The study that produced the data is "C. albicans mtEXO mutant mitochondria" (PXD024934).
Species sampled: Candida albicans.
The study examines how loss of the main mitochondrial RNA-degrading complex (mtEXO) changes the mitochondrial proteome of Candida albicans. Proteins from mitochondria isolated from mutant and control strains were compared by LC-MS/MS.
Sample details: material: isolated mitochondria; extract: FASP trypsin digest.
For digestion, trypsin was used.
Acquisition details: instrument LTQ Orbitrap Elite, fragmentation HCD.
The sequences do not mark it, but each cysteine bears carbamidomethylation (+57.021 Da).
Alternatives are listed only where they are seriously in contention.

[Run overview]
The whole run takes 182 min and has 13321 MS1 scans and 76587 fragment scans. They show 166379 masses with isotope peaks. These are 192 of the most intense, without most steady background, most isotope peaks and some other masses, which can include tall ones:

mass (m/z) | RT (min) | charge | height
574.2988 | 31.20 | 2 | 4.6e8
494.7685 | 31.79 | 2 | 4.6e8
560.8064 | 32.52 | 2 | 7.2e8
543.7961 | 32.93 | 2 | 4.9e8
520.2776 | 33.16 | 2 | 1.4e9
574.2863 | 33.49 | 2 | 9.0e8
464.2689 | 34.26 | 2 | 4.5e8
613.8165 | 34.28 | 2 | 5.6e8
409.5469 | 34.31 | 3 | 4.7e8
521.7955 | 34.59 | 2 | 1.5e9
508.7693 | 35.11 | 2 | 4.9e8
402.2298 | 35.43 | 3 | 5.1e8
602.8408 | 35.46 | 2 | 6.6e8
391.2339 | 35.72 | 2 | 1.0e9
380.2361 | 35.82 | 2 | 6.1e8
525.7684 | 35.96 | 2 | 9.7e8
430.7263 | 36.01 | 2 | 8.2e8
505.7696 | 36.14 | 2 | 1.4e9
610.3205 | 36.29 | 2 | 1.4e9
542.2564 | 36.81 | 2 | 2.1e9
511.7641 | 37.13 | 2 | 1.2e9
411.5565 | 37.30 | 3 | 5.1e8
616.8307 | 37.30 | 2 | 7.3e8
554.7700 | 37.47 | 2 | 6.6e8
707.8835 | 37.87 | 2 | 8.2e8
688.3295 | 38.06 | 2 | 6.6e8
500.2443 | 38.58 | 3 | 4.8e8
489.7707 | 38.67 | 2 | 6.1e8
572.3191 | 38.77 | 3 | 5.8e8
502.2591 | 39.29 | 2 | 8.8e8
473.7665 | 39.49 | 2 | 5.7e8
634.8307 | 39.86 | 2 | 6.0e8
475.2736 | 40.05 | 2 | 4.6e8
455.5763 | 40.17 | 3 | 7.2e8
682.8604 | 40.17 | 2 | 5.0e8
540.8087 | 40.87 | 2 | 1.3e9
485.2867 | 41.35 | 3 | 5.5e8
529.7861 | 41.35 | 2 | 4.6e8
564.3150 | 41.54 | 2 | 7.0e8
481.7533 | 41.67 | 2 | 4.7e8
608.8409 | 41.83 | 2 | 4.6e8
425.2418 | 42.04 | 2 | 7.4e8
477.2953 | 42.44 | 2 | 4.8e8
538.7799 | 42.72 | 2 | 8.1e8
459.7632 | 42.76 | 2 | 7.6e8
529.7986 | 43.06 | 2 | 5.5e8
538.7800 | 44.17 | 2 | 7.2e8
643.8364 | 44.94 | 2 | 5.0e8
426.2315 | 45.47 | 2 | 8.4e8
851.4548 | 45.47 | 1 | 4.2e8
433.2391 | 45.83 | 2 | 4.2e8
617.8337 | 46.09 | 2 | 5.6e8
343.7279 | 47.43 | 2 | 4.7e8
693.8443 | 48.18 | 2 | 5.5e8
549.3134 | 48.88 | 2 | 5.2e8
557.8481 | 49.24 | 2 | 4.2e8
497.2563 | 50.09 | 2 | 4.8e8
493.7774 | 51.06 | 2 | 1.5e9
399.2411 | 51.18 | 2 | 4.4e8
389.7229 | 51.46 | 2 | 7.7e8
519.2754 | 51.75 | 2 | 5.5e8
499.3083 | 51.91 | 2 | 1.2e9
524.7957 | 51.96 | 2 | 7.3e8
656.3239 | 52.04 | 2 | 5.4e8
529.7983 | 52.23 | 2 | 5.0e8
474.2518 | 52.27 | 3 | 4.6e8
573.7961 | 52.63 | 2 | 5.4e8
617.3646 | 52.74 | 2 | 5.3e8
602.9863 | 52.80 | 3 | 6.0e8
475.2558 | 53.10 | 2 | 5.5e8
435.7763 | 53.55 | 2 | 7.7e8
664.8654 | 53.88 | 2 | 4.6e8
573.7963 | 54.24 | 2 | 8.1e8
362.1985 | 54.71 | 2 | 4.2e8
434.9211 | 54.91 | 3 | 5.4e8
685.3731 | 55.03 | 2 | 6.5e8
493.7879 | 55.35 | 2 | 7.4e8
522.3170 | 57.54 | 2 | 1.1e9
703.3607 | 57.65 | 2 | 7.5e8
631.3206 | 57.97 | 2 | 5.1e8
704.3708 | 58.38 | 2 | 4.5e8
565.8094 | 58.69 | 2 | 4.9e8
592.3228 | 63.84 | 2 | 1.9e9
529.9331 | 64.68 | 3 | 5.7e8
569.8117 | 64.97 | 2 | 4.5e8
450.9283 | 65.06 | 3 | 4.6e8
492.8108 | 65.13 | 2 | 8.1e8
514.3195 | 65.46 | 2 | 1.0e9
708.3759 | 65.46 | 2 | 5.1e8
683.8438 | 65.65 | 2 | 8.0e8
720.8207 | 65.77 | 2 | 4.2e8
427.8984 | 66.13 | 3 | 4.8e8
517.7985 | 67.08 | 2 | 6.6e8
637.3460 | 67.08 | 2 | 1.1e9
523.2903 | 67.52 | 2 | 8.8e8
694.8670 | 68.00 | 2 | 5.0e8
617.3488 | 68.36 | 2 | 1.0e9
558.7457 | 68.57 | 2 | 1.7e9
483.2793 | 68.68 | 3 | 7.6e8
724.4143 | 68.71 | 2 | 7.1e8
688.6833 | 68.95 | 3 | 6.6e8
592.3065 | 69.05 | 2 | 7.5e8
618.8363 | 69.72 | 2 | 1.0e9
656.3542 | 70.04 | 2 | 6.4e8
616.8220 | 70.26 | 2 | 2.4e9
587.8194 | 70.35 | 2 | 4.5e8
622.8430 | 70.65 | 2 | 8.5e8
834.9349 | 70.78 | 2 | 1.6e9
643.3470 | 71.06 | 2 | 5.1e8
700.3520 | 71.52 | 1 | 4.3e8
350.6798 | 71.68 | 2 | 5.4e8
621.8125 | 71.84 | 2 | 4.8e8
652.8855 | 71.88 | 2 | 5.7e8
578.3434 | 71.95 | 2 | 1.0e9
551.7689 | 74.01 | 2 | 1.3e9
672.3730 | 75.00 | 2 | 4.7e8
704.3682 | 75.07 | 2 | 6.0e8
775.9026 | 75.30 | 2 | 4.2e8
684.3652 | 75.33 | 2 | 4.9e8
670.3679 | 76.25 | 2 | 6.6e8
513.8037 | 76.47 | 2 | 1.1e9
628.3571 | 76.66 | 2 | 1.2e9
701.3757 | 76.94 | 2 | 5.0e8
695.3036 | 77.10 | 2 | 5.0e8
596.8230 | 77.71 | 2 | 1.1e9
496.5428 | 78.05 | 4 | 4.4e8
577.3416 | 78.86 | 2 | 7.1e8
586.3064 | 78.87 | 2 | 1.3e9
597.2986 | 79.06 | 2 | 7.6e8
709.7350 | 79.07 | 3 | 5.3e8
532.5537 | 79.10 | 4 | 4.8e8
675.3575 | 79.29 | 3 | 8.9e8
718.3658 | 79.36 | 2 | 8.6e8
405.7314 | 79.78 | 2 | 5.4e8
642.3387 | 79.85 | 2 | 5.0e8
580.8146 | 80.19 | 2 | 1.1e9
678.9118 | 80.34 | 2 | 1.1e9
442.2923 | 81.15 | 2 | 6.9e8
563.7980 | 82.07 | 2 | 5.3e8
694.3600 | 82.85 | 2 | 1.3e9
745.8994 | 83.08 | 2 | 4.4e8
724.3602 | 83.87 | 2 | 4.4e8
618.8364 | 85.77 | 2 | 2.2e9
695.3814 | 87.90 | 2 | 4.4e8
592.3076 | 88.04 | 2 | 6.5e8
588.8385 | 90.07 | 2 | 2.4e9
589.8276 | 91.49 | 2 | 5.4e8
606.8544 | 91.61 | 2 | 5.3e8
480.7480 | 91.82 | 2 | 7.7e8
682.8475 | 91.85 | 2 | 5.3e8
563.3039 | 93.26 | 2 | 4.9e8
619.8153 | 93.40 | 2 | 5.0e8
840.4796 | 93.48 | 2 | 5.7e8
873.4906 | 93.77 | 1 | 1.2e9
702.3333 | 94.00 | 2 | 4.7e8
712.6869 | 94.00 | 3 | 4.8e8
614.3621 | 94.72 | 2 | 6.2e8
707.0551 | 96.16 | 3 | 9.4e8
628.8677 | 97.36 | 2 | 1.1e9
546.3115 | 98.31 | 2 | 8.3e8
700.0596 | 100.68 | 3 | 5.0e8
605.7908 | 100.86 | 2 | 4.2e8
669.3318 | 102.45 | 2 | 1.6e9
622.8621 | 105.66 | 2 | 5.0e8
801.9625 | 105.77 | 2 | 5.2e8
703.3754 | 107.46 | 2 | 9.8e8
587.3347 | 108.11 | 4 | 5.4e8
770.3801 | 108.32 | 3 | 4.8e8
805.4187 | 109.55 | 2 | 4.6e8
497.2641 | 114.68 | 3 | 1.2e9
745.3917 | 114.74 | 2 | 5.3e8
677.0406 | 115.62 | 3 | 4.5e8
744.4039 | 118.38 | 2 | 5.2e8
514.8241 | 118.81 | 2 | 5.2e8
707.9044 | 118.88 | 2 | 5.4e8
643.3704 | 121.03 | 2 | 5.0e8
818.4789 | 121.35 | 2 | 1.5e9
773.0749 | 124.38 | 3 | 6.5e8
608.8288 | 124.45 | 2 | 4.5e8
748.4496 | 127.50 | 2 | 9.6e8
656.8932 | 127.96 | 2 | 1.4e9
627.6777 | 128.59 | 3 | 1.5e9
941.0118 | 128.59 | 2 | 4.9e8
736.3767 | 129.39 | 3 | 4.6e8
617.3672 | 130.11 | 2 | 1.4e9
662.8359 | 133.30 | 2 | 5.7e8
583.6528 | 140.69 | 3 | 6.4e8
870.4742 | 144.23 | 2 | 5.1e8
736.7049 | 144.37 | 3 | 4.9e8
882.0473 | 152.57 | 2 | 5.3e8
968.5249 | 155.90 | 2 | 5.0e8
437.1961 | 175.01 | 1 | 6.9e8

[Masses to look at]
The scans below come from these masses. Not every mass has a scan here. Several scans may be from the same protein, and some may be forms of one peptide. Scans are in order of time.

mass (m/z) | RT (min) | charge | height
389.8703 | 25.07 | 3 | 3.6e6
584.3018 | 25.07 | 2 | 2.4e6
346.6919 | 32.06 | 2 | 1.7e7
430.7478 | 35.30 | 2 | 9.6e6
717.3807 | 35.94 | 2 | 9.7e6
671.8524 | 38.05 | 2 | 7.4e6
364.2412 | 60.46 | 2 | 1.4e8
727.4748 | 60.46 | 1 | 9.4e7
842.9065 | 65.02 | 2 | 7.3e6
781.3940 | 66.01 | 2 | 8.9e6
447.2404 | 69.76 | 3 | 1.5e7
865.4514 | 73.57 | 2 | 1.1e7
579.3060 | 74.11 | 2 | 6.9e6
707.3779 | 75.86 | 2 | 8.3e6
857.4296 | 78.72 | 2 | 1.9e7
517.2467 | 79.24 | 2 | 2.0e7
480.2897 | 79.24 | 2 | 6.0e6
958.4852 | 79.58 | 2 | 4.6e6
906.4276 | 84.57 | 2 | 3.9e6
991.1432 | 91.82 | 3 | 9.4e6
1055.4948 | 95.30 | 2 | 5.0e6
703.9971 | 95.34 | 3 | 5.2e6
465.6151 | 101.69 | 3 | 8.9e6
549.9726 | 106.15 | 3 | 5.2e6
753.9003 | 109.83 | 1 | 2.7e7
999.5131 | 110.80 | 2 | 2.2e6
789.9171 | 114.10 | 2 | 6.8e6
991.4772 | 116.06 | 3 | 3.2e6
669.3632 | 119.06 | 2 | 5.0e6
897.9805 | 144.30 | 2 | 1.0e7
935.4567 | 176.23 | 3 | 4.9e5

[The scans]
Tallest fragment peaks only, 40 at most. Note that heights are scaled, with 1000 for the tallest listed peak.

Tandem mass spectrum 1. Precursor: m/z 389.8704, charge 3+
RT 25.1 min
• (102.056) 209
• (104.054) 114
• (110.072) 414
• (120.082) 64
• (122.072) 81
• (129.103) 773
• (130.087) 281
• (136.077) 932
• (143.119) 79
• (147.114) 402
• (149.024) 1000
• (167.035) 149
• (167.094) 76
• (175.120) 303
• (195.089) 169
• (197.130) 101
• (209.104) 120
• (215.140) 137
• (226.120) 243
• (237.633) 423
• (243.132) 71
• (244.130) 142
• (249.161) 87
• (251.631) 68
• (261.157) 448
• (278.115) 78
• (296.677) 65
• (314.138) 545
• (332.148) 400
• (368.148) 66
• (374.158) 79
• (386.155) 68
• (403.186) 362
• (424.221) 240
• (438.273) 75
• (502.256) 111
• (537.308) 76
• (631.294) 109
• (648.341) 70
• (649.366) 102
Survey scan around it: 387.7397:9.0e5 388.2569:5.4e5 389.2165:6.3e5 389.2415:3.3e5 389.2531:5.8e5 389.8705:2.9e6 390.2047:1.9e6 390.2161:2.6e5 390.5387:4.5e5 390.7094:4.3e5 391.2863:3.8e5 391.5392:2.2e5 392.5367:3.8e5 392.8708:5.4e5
Interpreted peaks:
mz,ion
102.056,E immonium
110.072,H immonium
129.103,y1-H2O
130.087,y1-NH3
136.077,Y immonium
147.114,y1
167.094,a2
195.089,b2
209.104,int. HA
244.130,y2-NH3
251.631,b5 2+
261.157,y2
278.115,int. YN
314.138,b3-H2O
332.148,b3
403.186,b4
424.221,y3
502.256,b5
537.308,y4
631.294,b6
648.341,y5-H2O
Putative IDs:
1) GHHAVELYNK: 99%
Protein: D-aminoacyl-tRNA deacylase (FOB64_000462, A0A8H6F6G1)

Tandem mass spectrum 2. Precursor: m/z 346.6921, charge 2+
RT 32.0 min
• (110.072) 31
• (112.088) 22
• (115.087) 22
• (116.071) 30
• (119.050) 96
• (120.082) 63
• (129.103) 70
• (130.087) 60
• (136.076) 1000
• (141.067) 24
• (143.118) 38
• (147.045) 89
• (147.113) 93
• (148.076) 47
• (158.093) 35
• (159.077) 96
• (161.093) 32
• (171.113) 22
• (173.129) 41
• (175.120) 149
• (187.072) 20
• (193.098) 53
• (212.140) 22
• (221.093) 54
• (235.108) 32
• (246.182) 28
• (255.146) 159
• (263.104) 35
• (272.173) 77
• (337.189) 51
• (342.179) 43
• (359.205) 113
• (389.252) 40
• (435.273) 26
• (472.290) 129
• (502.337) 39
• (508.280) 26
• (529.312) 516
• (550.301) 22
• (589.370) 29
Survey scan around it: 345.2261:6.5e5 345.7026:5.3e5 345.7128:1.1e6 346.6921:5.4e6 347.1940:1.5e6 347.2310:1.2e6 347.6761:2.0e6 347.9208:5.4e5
Interpreted peaks: no ion series assigned
Putative IDs: unknown

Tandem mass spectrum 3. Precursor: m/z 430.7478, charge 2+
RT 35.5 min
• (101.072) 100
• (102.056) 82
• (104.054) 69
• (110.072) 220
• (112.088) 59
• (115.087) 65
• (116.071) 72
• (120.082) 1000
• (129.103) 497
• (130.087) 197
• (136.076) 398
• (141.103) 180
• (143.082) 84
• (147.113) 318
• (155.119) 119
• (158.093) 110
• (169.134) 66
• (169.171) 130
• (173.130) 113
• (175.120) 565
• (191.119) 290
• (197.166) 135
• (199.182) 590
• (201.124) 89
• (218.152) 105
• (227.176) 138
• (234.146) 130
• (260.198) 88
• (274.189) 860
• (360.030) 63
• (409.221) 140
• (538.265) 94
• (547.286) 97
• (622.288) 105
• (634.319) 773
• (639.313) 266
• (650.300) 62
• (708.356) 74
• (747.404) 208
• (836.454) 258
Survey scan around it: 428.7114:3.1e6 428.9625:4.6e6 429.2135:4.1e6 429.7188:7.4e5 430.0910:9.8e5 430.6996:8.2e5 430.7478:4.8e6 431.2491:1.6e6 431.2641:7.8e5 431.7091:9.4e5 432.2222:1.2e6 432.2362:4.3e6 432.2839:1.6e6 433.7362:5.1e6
Interpreted peaks:
mz,ion
112.088,R-NH3 immonium
158.093,y1-NH3
175.120,y1
199.182,a2
227.176,b2
274.189,y2
547.286,y5
634.319,y6
747.404,y7
Putative IDs:
1) ILSTGDVR: 99%
Protein: inorganic diphosphatase (CAALFM_C109440WA, Q5APF8)

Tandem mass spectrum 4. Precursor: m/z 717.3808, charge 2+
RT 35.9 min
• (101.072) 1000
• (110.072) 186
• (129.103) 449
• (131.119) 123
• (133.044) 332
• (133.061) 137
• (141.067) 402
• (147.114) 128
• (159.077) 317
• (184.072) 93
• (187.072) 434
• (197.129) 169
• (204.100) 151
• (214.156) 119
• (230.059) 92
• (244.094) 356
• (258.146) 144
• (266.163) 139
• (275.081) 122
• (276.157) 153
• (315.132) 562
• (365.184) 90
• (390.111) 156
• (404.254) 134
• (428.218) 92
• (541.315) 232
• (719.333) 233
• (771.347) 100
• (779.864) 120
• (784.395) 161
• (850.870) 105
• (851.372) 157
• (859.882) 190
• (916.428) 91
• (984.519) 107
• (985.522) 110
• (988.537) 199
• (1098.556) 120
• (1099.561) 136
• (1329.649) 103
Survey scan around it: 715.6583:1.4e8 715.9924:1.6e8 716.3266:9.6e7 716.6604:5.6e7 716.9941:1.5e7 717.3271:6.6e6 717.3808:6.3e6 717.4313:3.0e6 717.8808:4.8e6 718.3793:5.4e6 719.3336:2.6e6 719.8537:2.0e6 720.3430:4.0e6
Interpreted peaks:
mz,ion
129.103,y1-H2O
147.114,y1
428.218,b4-H2O
988.537,y9
Putative IDs:
1) TDKTPDITNTTVK: 60%
Protein: inorganic diphosphatase (CAALFM_C109440WA, Q5APF8), if the peptide is right

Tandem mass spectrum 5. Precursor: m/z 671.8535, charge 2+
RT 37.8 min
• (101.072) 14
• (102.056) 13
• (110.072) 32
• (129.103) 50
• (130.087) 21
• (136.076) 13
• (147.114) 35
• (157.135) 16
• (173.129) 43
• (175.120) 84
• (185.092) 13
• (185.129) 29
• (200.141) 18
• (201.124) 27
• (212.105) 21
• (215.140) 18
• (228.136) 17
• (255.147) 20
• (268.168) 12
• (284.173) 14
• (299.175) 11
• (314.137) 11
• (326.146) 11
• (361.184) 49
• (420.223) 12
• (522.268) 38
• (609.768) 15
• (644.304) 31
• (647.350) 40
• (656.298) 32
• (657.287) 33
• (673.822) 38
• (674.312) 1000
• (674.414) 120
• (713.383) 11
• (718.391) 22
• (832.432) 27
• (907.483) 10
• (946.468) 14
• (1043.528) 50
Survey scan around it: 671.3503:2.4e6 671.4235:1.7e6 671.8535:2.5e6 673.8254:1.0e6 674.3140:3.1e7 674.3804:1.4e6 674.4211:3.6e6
Interpreted peaks:
mz,ion
157.135,a2
175.120,y1
185.129,b2
299.175,b3
420.223,y4
522.268,y11 2+
647.350,y7
718.391,y8
832.432,y9
946.468,y10
1043.528,y11
Putative IDs:
1) LANPNNAGGLTGSR selected as M+1: 99%
Protein: Uncharacterized protein (CAALFM_C200540WA, Q5ACZ4)

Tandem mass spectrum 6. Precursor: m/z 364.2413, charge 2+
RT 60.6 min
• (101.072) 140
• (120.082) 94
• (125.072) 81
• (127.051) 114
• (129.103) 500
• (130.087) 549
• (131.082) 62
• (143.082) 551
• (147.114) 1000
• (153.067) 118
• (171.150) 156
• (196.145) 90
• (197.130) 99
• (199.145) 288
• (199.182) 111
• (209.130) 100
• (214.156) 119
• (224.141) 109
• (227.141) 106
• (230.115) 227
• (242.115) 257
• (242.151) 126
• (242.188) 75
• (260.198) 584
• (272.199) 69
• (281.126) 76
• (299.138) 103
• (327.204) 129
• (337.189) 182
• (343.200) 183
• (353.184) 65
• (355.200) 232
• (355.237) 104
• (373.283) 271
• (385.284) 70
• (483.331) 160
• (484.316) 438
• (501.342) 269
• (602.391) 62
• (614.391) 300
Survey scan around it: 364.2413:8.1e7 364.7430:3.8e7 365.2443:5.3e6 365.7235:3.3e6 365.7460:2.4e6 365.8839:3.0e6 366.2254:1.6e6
Interpreted peaks:
mz,ion
129.103,y1-H2O
130.087,y1-NH3
147.114,y1
197.130,b2-H2O
227.141,y2-NH3
355.237,precursor-H2O 2+
484.316,b5
614.391,y6
Putative IDs:
1) LTVIGPK: 85%
Protein: Ribosome assembly protein 1 (RIA1, Q59WB7)

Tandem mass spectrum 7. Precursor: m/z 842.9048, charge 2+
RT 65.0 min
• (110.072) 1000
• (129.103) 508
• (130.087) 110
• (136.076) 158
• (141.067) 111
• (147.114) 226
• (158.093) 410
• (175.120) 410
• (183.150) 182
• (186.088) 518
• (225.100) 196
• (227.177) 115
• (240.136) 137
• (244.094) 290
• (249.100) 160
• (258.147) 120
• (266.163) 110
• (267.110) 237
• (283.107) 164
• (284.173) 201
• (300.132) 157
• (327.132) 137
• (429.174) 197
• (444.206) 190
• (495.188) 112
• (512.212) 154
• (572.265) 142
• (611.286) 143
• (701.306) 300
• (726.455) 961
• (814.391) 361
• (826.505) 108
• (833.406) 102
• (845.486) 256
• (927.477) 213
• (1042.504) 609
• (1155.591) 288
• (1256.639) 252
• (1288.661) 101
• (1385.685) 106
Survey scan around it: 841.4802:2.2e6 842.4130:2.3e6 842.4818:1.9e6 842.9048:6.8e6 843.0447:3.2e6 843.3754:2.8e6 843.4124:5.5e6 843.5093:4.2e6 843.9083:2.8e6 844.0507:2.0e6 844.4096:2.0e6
Interpreted peaks:
mz,ion
110.072,H immonium
129.103,y1-H2O
130.087,y1-NH3
147.114,y1
158.093,a2
186.088,b2
227.177,int. II
244.094,int. NE
266.163,y2-H2O
283.107,b3-NH3
284.173,y2
300.132,b3
429.174,b4
444.206,y3
512.212,b5-H2O
572.265,y4
701.306,y5
814.391,y6
927.477,y7
1042.504,y8
1155.591,y9
1256.639,y10
1385.685,y11
Putative IDs:
1) NANETIDIIEQCHK: 99%
Protein: inorganic diphosphatase (CAALFM_C109440WA, Q5APF8)

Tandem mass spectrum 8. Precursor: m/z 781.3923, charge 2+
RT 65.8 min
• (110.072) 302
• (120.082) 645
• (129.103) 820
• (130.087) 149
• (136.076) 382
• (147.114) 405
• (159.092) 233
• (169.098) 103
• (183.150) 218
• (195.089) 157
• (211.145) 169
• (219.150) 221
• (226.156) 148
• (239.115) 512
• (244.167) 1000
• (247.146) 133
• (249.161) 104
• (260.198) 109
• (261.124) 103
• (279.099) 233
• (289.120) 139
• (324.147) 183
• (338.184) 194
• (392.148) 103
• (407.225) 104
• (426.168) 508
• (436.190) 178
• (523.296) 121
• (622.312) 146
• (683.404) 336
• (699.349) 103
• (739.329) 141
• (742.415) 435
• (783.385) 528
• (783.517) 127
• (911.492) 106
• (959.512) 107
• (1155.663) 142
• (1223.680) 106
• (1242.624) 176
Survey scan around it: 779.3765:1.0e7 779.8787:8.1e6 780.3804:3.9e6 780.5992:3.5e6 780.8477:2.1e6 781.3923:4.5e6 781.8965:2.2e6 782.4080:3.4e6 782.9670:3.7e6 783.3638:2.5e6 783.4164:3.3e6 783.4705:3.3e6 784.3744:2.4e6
Interpreted peaks:
mz,ion
120.082,F immonium
129.103,y1-H2O
130.087,y1-NH3
147.114,y1
219.150,a2
247.146,b2
742.415,y7
Putative IDs:
1) VFEDLSEPPQTATK: 60%
Protein: D-aminoacyl-tRNA deacylase (FOB64_000462, A0A8H6F6G1), if the peptide is right

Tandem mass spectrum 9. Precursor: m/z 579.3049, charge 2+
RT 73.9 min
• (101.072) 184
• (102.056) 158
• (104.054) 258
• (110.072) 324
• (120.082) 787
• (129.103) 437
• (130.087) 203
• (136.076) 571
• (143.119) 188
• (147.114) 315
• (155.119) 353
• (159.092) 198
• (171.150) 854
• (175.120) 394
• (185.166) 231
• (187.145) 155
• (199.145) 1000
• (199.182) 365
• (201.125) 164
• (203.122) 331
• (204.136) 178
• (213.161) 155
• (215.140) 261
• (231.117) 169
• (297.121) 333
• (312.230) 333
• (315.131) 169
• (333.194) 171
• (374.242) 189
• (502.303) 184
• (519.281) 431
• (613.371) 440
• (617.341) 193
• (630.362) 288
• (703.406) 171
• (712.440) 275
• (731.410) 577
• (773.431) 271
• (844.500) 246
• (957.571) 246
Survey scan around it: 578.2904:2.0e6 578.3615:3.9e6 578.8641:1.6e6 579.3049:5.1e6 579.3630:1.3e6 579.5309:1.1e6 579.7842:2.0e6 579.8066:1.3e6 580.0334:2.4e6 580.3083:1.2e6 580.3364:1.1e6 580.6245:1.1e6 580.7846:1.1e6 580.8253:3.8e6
Interpreted peaks:
mz,ion
102.056,a1
104.054,M immonium
175.120,y1
297.121,b3-H2O
315.131,b3
613.371,y5
712.440,y6
Putative IDs:
1) EANMVVEIPR: 90%
Protein: inorganic diphosphatase (CAALFM_C109440WA, Q5APF8)

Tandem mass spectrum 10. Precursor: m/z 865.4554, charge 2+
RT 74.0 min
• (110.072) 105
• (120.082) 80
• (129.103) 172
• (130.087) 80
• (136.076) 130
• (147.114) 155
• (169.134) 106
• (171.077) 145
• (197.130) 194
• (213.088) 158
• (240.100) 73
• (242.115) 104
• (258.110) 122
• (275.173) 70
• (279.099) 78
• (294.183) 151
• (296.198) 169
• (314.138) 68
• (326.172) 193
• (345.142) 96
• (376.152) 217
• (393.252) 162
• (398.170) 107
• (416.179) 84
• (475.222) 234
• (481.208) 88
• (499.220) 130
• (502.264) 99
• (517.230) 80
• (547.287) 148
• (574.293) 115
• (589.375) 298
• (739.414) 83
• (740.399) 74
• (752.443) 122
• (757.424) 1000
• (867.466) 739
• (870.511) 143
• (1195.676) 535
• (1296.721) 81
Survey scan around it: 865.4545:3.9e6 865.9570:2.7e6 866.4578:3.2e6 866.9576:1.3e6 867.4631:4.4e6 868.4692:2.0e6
Interpreted peaks:
mz,ion
129.103,y1-H2O
130.087,y1-NH3
147.114,y1
258.110,b3-H2O
314.138,int. TPD
326.172,int. PDI
345.142,b4-H2O
416.179,b5-H2O
517.230,b6-H2O
547.287,y5
739.414,y7-H2O
740.399,y7-NH3
757.424,y7
870.511,y8
1195.676,y11
1296.721,y12
Putative IDs:
1) SSTSATPDIIPINQGTK: 90%
Protein: inorganic diphosphatase (CAALFM_C109440WA, Q5APF8)

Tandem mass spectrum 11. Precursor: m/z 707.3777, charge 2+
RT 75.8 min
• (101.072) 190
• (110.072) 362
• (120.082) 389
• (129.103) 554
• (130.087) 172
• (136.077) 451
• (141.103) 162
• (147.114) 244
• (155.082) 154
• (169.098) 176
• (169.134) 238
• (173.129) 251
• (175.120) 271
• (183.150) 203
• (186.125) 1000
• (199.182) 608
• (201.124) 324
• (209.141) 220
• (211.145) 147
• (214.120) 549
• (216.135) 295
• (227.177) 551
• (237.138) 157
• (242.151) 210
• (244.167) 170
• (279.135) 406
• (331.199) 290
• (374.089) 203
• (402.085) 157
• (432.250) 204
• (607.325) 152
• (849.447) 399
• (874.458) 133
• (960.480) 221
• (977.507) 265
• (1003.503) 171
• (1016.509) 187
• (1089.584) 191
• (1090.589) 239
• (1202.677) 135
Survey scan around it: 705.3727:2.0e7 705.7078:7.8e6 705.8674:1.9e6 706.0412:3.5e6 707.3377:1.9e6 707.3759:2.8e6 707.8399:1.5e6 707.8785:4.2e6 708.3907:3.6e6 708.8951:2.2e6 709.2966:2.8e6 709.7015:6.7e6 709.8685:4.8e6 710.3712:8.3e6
Interpreted peaks:
mz,ion
101.072,Q immonium
110.072,H immonium
136.077,Y immonium
173.129,a2
175.120,y1
201.124,b2
607.325,y10 2+
874.458,y7
1003.503,y8
Putative IDs:
1) LSPLEAYQHISR: 90%
Protein: Ribosome assembly protein 1 (RIA1, Q59WB7)

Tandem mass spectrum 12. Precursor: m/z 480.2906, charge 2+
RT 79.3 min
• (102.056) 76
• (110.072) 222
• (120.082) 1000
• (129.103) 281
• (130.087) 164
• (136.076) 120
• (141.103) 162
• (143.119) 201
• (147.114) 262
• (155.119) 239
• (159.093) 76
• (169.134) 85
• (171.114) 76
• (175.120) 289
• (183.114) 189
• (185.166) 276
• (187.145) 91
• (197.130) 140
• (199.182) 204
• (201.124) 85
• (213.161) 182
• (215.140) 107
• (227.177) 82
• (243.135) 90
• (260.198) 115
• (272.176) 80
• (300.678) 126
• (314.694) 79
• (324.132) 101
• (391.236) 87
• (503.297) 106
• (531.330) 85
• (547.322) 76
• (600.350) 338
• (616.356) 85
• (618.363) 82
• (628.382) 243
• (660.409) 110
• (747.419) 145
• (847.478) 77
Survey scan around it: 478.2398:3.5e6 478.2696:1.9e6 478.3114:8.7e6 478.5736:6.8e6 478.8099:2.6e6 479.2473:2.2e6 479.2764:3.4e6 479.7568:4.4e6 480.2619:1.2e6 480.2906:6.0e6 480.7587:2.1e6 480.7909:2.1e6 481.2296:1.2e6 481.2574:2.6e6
Interpreted peaks:
mz,ion
120.082,F immonium
175.120,y1
185.166,a2
213.161,b2
300.678,y5 2+
503.297,y4
600.350,y5
747.419,y6
Putative IDs:
1) VLFPTINR: 95%
Protein: Uncharacterized protein (CAALFM_C200540WA, Q5ACZ4)

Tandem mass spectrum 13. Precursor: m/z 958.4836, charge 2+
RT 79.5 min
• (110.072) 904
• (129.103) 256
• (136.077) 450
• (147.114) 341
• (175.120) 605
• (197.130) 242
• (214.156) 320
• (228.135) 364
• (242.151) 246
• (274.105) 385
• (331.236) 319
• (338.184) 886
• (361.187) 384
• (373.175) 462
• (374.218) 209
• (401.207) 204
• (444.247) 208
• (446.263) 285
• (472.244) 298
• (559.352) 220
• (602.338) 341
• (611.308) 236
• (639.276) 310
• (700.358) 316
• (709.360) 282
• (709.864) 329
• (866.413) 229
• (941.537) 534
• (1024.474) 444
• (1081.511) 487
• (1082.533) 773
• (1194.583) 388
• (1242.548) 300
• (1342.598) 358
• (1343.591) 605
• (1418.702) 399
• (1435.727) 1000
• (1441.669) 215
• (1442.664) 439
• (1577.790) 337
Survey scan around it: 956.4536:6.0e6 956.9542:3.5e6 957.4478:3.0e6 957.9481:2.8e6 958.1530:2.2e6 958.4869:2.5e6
Interpreted peaks: no ion series assigned
Putative IDs: not identified

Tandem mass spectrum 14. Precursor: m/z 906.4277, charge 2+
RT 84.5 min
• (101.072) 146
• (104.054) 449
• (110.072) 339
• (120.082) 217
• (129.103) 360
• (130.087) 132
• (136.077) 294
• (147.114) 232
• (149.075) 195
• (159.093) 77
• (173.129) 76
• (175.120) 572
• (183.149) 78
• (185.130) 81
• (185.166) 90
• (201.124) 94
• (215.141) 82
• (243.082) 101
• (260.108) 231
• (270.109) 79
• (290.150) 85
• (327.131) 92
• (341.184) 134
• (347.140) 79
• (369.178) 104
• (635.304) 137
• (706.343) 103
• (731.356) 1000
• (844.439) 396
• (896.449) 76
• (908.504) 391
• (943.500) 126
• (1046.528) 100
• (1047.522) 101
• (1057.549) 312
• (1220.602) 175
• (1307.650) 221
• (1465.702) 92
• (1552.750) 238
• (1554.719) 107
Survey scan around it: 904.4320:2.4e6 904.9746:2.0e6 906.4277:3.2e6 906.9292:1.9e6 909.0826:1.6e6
Interpreted peaks:
mz,ion
101.072,Q immonium
104.054,M immonium
136.077,Y immonium
175.120,y1
243.082,b2-NH3
260.108,b2
290.150,y2
347.140,b3
731.356,y6
844.439,y7
943.500,y8
1057.549,y9
1307.650,y11
1552.750,y14
Putative IDs:
1) MQSGTSYNVLPACIDR: 99%
Protein: D-aminoacyl-tRNA deacylase (FOB64_000462, A0A8H6F6G1)

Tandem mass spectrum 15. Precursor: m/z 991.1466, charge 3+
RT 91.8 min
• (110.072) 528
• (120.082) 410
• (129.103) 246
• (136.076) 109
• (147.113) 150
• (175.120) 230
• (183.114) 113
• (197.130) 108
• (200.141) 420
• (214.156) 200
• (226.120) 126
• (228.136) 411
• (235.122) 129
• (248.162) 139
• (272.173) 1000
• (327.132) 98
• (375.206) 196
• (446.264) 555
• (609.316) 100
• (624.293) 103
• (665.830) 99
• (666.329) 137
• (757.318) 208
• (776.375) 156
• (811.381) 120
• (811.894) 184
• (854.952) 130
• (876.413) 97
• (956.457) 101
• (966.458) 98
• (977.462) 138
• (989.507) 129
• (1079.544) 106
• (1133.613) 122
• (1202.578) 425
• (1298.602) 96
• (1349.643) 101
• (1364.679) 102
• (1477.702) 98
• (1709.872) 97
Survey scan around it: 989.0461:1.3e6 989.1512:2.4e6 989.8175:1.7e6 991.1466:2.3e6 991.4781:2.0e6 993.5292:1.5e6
Interpreted peaks:
mz,ion
110.072,H immonium
120.082,F immonium
129.103,y1-H2O
136.076,Y immonium
147.113,y1
200.141,a2
226.120,int. PQ
228.136,b2
235.122,int. PH
248.162,y2
375.206,b3
446.264,y4
609.316,b5
665.830,b11 2+
666.329,b11 2+ M+1
757.318,int. PQTWED
811.381,b14 2+
876.413,y7
966.458,b8
977.462,y8
1079.544,b9
1202.578,y10
1298.602,y22 2+
1349.643,y11
1477.702,y13
Putative IDs:
1) NLFPHHGYIHNYGAFPQTWEDPTTK selected as M+1: 98%
Protein: inorganic diphosphatase (CAALFM_C109440WA, Q5APF8)

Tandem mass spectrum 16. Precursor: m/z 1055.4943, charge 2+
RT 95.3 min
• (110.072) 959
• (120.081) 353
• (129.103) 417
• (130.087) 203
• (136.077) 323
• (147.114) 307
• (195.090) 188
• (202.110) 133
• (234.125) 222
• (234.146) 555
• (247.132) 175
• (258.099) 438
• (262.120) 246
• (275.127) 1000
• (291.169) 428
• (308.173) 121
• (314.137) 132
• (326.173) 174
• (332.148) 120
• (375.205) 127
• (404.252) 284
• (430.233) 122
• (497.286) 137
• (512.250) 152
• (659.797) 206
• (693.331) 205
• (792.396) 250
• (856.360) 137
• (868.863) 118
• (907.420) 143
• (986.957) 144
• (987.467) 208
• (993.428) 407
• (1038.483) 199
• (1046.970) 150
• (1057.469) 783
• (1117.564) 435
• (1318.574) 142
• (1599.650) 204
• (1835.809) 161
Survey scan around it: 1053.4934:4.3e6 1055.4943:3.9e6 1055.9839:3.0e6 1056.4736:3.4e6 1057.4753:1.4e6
Interpreted peaks:
mz,ion
110.072,H immonium
120.081,F immonium
129.103,y1-H2O
130.087,y1-NH3
147.114,y1
195.090,int. HG
234.146,y2
247.132,a2
275.127,b2
291.169,y3
308.173,int. HGL
314.137,b3-H2O
326.173,int. DPL
332.148,b3
375.205,int. GLFG
404.252,y4
659.797,b12 2+
693.331,y6
792.396,y7
907.420,y8
986.957,y18 2+
987.467,y18 2+ M+1
993.428,b9
1046.970,precursor-NH3 2+
1117.564,y10
1318.574,b12
Putative IDs:
1) HHGLFGDNDPLDVCEIGSK: 99%
Protein: inorganic diphosphatase (CAALFM_C109440WA, Q5APF8)

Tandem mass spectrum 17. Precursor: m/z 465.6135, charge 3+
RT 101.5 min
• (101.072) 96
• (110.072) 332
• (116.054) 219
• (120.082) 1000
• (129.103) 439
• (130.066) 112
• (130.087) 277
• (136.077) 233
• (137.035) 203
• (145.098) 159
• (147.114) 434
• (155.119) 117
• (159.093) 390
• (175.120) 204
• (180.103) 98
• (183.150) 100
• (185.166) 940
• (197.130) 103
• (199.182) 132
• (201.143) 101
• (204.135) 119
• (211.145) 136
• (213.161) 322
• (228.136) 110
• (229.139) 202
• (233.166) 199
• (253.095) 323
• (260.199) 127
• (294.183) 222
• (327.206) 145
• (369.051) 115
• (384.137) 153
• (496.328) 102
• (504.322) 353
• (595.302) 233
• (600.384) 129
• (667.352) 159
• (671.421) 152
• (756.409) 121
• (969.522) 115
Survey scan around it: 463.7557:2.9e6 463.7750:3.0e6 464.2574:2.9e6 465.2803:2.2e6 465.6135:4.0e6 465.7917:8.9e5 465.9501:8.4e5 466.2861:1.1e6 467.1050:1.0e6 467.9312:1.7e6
Interpreted peaks:
mz,ion
110.072,H immonium
120.082,F immonium
129.103,y1-H2O
130.087,y1-NH3
147.114,y1
183.150,int. PL-CO
185.166,a2
204.135,y3 2+
211.145,int. PL
213.161,b2
228.136,int. IN
253.095,int. HD
294.183,y2
327.206,int. VIN
504.322,y4
756.409,y6
969.522,y8
Putative IDs:
1) VIVINVHDPLFK selected as M+1: 99%
Protein: inorganic diphosphatase (CAALFM_C109440WA, Q5APF8)

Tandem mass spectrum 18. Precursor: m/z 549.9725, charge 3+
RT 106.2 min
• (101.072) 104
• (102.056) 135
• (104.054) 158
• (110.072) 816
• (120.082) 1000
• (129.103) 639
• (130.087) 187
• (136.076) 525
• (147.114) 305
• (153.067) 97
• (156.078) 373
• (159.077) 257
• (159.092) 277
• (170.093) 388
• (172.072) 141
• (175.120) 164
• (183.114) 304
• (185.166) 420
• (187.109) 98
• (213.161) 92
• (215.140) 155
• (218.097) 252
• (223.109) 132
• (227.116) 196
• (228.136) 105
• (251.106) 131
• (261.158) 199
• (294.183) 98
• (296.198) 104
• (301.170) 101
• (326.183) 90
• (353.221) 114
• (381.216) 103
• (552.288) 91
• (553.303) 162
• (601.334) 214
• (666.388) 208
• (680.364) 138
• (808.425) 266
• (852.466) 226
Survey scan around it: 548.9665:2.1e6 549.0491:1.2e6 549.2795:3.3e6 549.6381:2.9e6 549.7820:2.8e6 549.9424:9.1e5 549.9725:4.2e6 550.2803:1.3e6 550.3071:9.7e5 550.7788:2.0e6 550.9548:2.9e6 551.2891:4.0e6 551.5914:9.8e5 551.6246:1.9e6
Interpreted peaks:
mz,ion
110.072,H immonium
120.082,F immonium
129.103,y1-H2O
130.087,y1-NH3
136.076,Y immonium
147.114,y1
185.166,a2
213.161,b2
261.158,y2
Putative IDs:
1) IVSYFHDIALNLNK selected as M+1: 25%
2) LVDLNKAEDYLLNK: 10%
Different peptides fit this precursor.
Protein: inorganic diphosphatase (CAALFM_C109440WA, Q5APF8), if the peptide is right

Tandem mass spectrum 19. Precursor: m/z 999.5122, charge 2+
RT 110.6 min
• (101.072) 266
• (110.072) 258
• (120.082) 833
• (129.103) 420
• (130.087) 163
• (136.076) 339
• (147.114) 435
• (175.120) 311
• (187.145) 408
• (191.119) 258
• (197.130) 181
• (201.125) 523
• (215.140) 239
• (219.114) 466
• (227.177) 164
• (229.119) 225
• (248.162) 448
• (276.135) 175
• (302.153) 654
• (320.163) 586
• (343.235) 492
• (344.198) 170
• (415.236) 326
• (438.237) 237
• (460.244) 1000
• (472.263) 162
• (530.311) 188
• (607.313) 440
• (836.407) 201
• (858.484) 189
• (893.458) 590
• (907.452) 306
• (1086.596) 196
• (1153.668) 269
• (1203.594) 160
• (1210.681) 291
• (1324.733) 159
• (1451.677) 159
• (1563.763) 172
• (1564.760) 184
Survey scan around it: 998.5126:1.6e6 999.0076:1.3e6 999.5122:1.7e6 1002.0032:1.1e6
Interpreted peaks:
mz,ion
101.072,Q immonium
120.082,F immonium
129.103,y1-H2O
130.087,y1-NH3
147.114,y1
187.145,int. TI-CO
191.119,a2
197.130,int. TI-H2O
201.125,int. ID-CO
215.140,int. TI
219.114,b2
227.177,int. II
229.119,int. ID
248.162,y2
276.135,int. QF
302.153,b3-H2O
320.163,b3
415.236,b4-H2O
460.244,y4
607.313,y5
907.452,y8
1451.677,y13
1564.760,y14
Putative IDs:
1) FATIIDN(deam)SNLATQFPDTK selected as M+1: 35%
2) FATIIDNSNLATQFPDTK selected as M+2: 30%
3) FATIIDNSN(deam)LATQFPDTK selected as M+1: 25%
Deamidation and a 13C precursor both add about 1 Da.
Protein: Ribosome assembly protein 1 (RIA1, Q59WB7)

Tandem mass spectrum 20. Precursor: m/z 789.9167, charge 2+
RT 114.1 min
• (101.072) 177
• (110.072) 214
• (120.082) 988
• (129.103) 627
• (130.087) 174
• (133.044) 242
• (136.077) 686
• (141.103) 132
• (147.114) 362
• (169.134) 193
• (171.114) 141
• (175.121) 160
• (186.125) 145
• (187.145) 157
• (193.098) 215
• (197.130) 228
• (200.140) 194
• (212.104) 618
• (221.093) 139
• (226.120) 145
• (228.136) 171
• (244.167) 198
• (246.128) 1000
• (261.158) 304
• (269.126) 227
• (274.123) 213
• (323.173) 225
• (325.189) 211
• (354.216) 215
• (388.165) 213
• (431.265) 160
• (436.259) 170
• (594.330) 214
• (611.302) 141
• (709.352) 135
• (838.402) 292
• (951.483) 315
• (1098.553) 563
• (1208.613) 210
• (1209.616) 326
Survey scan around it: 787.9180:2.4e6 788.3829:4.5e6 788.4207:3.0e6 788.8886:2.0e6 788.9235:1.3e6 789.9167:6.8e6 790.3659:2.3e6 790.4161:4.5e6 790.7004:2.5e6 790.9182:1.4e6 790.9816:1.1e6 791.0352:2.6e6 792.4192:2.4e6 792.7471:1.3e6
Interpreted peaks:
mz,ion
120.082,F immonium
129.103,a2
130.087,y1-NH3
136.077,Y immonium
147.114,y1
171.114,int. GL
193.098,int. YG-CO
200.140,int. NI-CO
212.104,int. PN
221.093,int. YG
228.136,int. NI
261.158,y2
269.126,int. GPN
325.189,int. PNI
431.265,y4
594.330,y5
709.352,y6
838.402,y7
951.483,y8
1098.553,y9
Putative IDs:
1) VGPNIFIEDYGLNK: 99%
Protein: Ribosome assembly protein 1 (RIA1, Q59WB7)

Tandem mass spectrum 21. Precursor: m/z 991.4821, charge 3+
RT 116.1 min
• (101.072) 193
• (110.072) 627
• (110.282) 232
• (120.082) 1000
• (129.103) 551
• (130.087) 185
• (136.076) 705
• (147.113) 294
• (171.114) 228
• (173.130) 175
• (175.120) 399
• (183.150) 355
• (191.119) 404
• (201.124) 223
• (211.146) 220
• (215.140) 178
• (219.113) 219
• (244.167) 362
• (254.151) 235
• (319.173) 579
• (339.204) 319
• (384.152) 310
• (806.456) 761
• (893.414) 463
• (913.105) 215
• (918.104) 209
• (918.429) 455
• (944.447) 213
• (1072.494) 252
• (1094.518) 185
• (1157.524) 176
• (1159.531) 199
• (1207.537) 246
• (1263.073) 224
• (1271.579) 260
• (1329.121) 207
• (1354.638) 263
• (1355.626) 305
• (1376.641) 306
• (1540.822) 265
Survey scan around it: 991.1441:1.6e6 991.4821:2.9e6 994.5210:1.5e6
Interpreted peaks: no ion series assigned
Putative IDs: unknown

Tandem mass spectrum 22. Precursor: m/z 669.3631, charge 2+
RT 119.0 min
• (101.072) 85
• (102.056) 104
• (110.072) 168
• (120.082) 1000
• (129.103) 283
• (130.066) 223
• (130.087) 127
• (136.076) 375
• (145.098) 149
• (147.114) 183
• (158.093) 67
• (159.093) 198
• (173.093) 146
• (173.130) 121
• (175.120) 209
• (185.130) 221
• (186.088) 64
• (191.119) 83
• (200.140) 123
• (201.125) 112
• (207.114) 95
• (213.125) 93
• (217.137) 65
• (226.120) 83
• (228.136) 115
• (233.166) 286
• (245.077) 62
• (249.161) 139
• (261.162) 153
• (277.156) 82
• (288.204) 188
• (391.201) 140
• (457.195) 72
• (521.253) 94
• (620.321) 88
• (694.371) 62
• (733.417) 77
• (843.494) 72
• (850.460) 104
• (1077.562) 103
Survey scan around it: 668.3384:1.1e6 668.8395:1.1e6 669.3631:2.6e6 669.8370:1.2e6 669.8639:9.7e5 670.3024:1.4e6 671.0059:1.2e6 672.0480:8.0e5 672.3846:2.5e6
Interpreted peaks:
mz,ion
101.072,Q immonium
102.056,E immonium
120.082,F immonium
129.103,y1-H2O
130.087,y1-NH3
147.114,y1
233.166,a2
261.162,b2
1077.562,y9
Putative IDs:
1) LFAEDINQFIK: 60%
Protein: Sog2p (SOG2, Q59WC1), if the peptide is right

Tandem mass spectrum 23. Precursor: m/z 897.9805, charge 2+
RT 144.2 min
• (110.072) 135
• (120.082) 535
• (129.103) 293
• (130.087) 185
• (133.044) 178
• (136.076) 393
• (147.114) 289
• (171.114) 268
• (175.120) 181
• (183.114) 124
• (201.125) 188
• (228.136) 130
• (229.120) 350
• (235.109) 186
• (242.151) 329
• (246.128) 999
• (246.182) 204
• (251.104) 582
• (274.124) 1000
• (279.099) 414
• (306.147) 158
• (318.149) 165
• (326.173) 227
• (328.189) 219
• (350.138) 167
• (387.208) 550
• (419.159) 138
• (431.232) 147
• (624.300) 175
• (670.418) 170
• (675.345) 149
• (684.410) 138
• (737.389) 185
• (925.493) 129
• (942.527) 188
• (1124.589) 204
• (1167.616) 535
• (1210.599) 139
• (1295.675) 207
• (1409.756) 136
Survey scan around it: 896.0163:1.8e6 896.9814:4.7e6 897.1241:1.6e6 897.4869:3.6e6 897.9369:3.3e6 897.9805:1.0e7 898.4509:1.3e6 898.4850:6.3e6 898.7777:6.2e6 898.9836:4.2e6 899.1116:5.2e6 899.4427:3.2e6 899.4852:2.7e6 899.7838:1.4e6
Interpreted peaks:
mz,ion
120.082,F immonium
129.103,y1-H2O
130.087,y1-NH3
133.044,a1
136.076,Y immonium
147.114,y1
171.114,int. LG
242.151,int. LGA
246.128,a2
274.124,b2
318.149,int. PGY
387.208,b3
431.232,int. PGYI
624.300,y5
737.389,y6
1167.616,y10
1295.675,y12
Putative IDs:
1) CLILGAPGYILFENSK: 90%
Protein: Uncharacterized protein (CAALFM_C200540WA, Q5ACZ4)

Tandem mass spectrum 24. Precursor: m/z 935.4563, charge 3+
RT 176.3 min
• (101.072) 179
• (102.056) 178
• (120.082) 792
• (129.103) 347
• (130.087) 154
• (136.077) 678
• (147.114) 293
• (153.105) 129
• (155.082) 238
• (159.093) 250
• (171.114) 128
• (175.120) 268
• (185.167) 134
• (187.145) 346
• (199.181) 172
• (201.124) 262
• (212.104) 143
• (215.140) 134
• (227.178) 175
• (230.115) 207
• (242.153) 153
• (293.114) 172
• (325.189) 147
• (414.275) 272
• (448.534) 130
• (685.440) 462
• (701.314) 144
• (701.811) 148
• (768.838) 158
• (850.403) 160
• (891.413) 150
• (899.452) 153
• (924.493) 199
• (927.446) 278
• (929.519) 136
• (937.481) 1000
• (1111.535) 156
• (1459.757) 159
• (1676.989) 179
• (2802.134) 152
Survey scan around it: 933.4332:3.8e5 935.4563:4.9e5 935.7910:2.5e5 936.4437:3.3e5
Interpreted peaks: no ion series assigned
Putative IDs: not identified

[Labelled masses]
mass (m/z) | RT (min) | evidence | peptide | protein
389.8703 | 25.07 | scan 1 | GHHAVELYNK | D-aminoacyl-tRNA deacylase (A0A8H6F6G1)
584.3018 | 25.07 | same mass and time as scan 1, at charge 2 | GHHAVELYNK | D-aminoacyl-tRNA deacylase (A0A8H6F6G1)
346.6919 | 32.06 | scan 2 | unlabelled | -
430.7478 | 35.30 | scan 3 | ILSTGDVR | inorganic diphosphatase (Q5APF8)
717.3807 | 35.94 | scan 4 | TDKTPDITNTTVK (uncertain) | inorganic diphosphatase (Q5APF8), if the peptide is right
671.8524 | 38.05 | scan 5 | LANPNNAGGLTGSR selected as M+1 | Uncharacterized protein (Q5ACZ4)
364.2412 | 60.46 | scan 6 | LTVIGPK | RIA1
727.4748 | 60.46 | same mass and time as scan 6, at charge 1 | LTVIGPK | RIA1
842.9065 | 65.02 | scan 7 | NANETIDIIEQCHK | inorganic diphosphatase (Q5APF8)
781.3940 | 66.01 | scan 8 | VFEDLSEPPQTATK (uncertain) | D-aminoacyl-tRNA deacylase (A0A8H6F6G1), if the peptide is right
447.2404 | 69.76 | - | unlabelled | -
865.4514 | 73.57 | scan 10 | SSTSATPDIIPINQGTK | inorganic diphosphatase (Q5APF8)
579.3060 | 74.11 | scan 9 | EANMVVEIPR | inorganic diphosphatase (Q5APF8)
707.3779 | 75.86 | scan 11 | LSPLEAYQHISR | RIA1
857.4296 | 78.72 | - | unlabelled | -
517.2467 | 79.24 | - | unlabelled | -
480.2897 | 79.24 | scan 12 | VLFPTINR | Uncharacterized protein (Q5ACZ4)
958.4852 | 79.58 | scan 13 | unlabelled | -
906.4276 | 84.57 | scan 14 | MQSGTSYNVLPACIDR | D-aminoacyl-tRNA deacylase (A0A8H6F6G1)
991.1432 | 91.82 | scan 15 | NLFPHHGYIHNYGAFPQTWEDPTTK selected as M+1 | inorganic diphosphatase (Q5APF8)
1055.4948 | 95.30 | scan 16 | HHGLFGDNDPLDVCEIGSK | inorganic diphosphatase (Q5APF8)
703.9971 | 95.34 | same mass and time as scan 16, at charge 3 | HHGLFGDNDPLDVCEIGSK | inorganic diphosphatase (Q5APF8)
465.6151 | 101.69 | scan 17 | VIVINVHDPLFK selected as M+1 | inorganic diphosphatase (Q5APF8)
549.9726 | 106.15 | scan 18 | IVSYFHDIALNLNK selected as M+1 (only a guess) | inorganic diphosphatase (Q5APF8), if the peptide is right
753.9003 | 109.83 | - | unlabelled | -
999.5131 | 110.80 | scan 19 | FATIIDN(deam)SNLATQFPDTK selected as M+1 (uncertain) | RIA1
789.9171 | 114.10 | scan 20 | VGPNIFIEDYGLNK | RIA1
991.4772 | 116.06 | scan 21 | unlabelled | -
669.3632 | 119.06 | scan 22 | LFAEDINQFIK (uncertain) | SOG2, if the peptide is right
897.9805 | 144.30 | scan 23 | CLILGAPGYILFENSK | Uncharacterized protein (Q5ACZ4)
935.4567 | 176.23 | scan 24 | unlabelled | -

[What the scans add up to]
- Scans 1 and 14: 2 peptides of D-aminoacyl-tRNA deacylase (FOB64_000462, A0A8H6F6G1). These scans cover residues 386-401 and 546-555 of its 599 residues. Scan 8 may belong here too.
- Scans 3, 7, 9, 10, 15, 16 and 17: 7 peptides of inorganic diphosphatase (CAALFM_C109440WA, Q5APF8). These scans cover residues 35-51, 84-93, 124-175, 195-206 and 251-264 of its 324 residues. Scans 4 and 18 may belong here too.
- Scans 5, 12 and 23: 3 peptides of Uncharacterized protein (CAALFM_C200540WA, Q5ACZ4). These scans cover residues 2-23 and 276-291 of its 610 residues.
- Scans 6, 11, 19 and 20: 4 peptides of Ribosome assembly protein 1 (RIA1, Q59WB7). These scans cover residues 166-177, 532-538, 778-795 and 809-822 of its 1044 residues.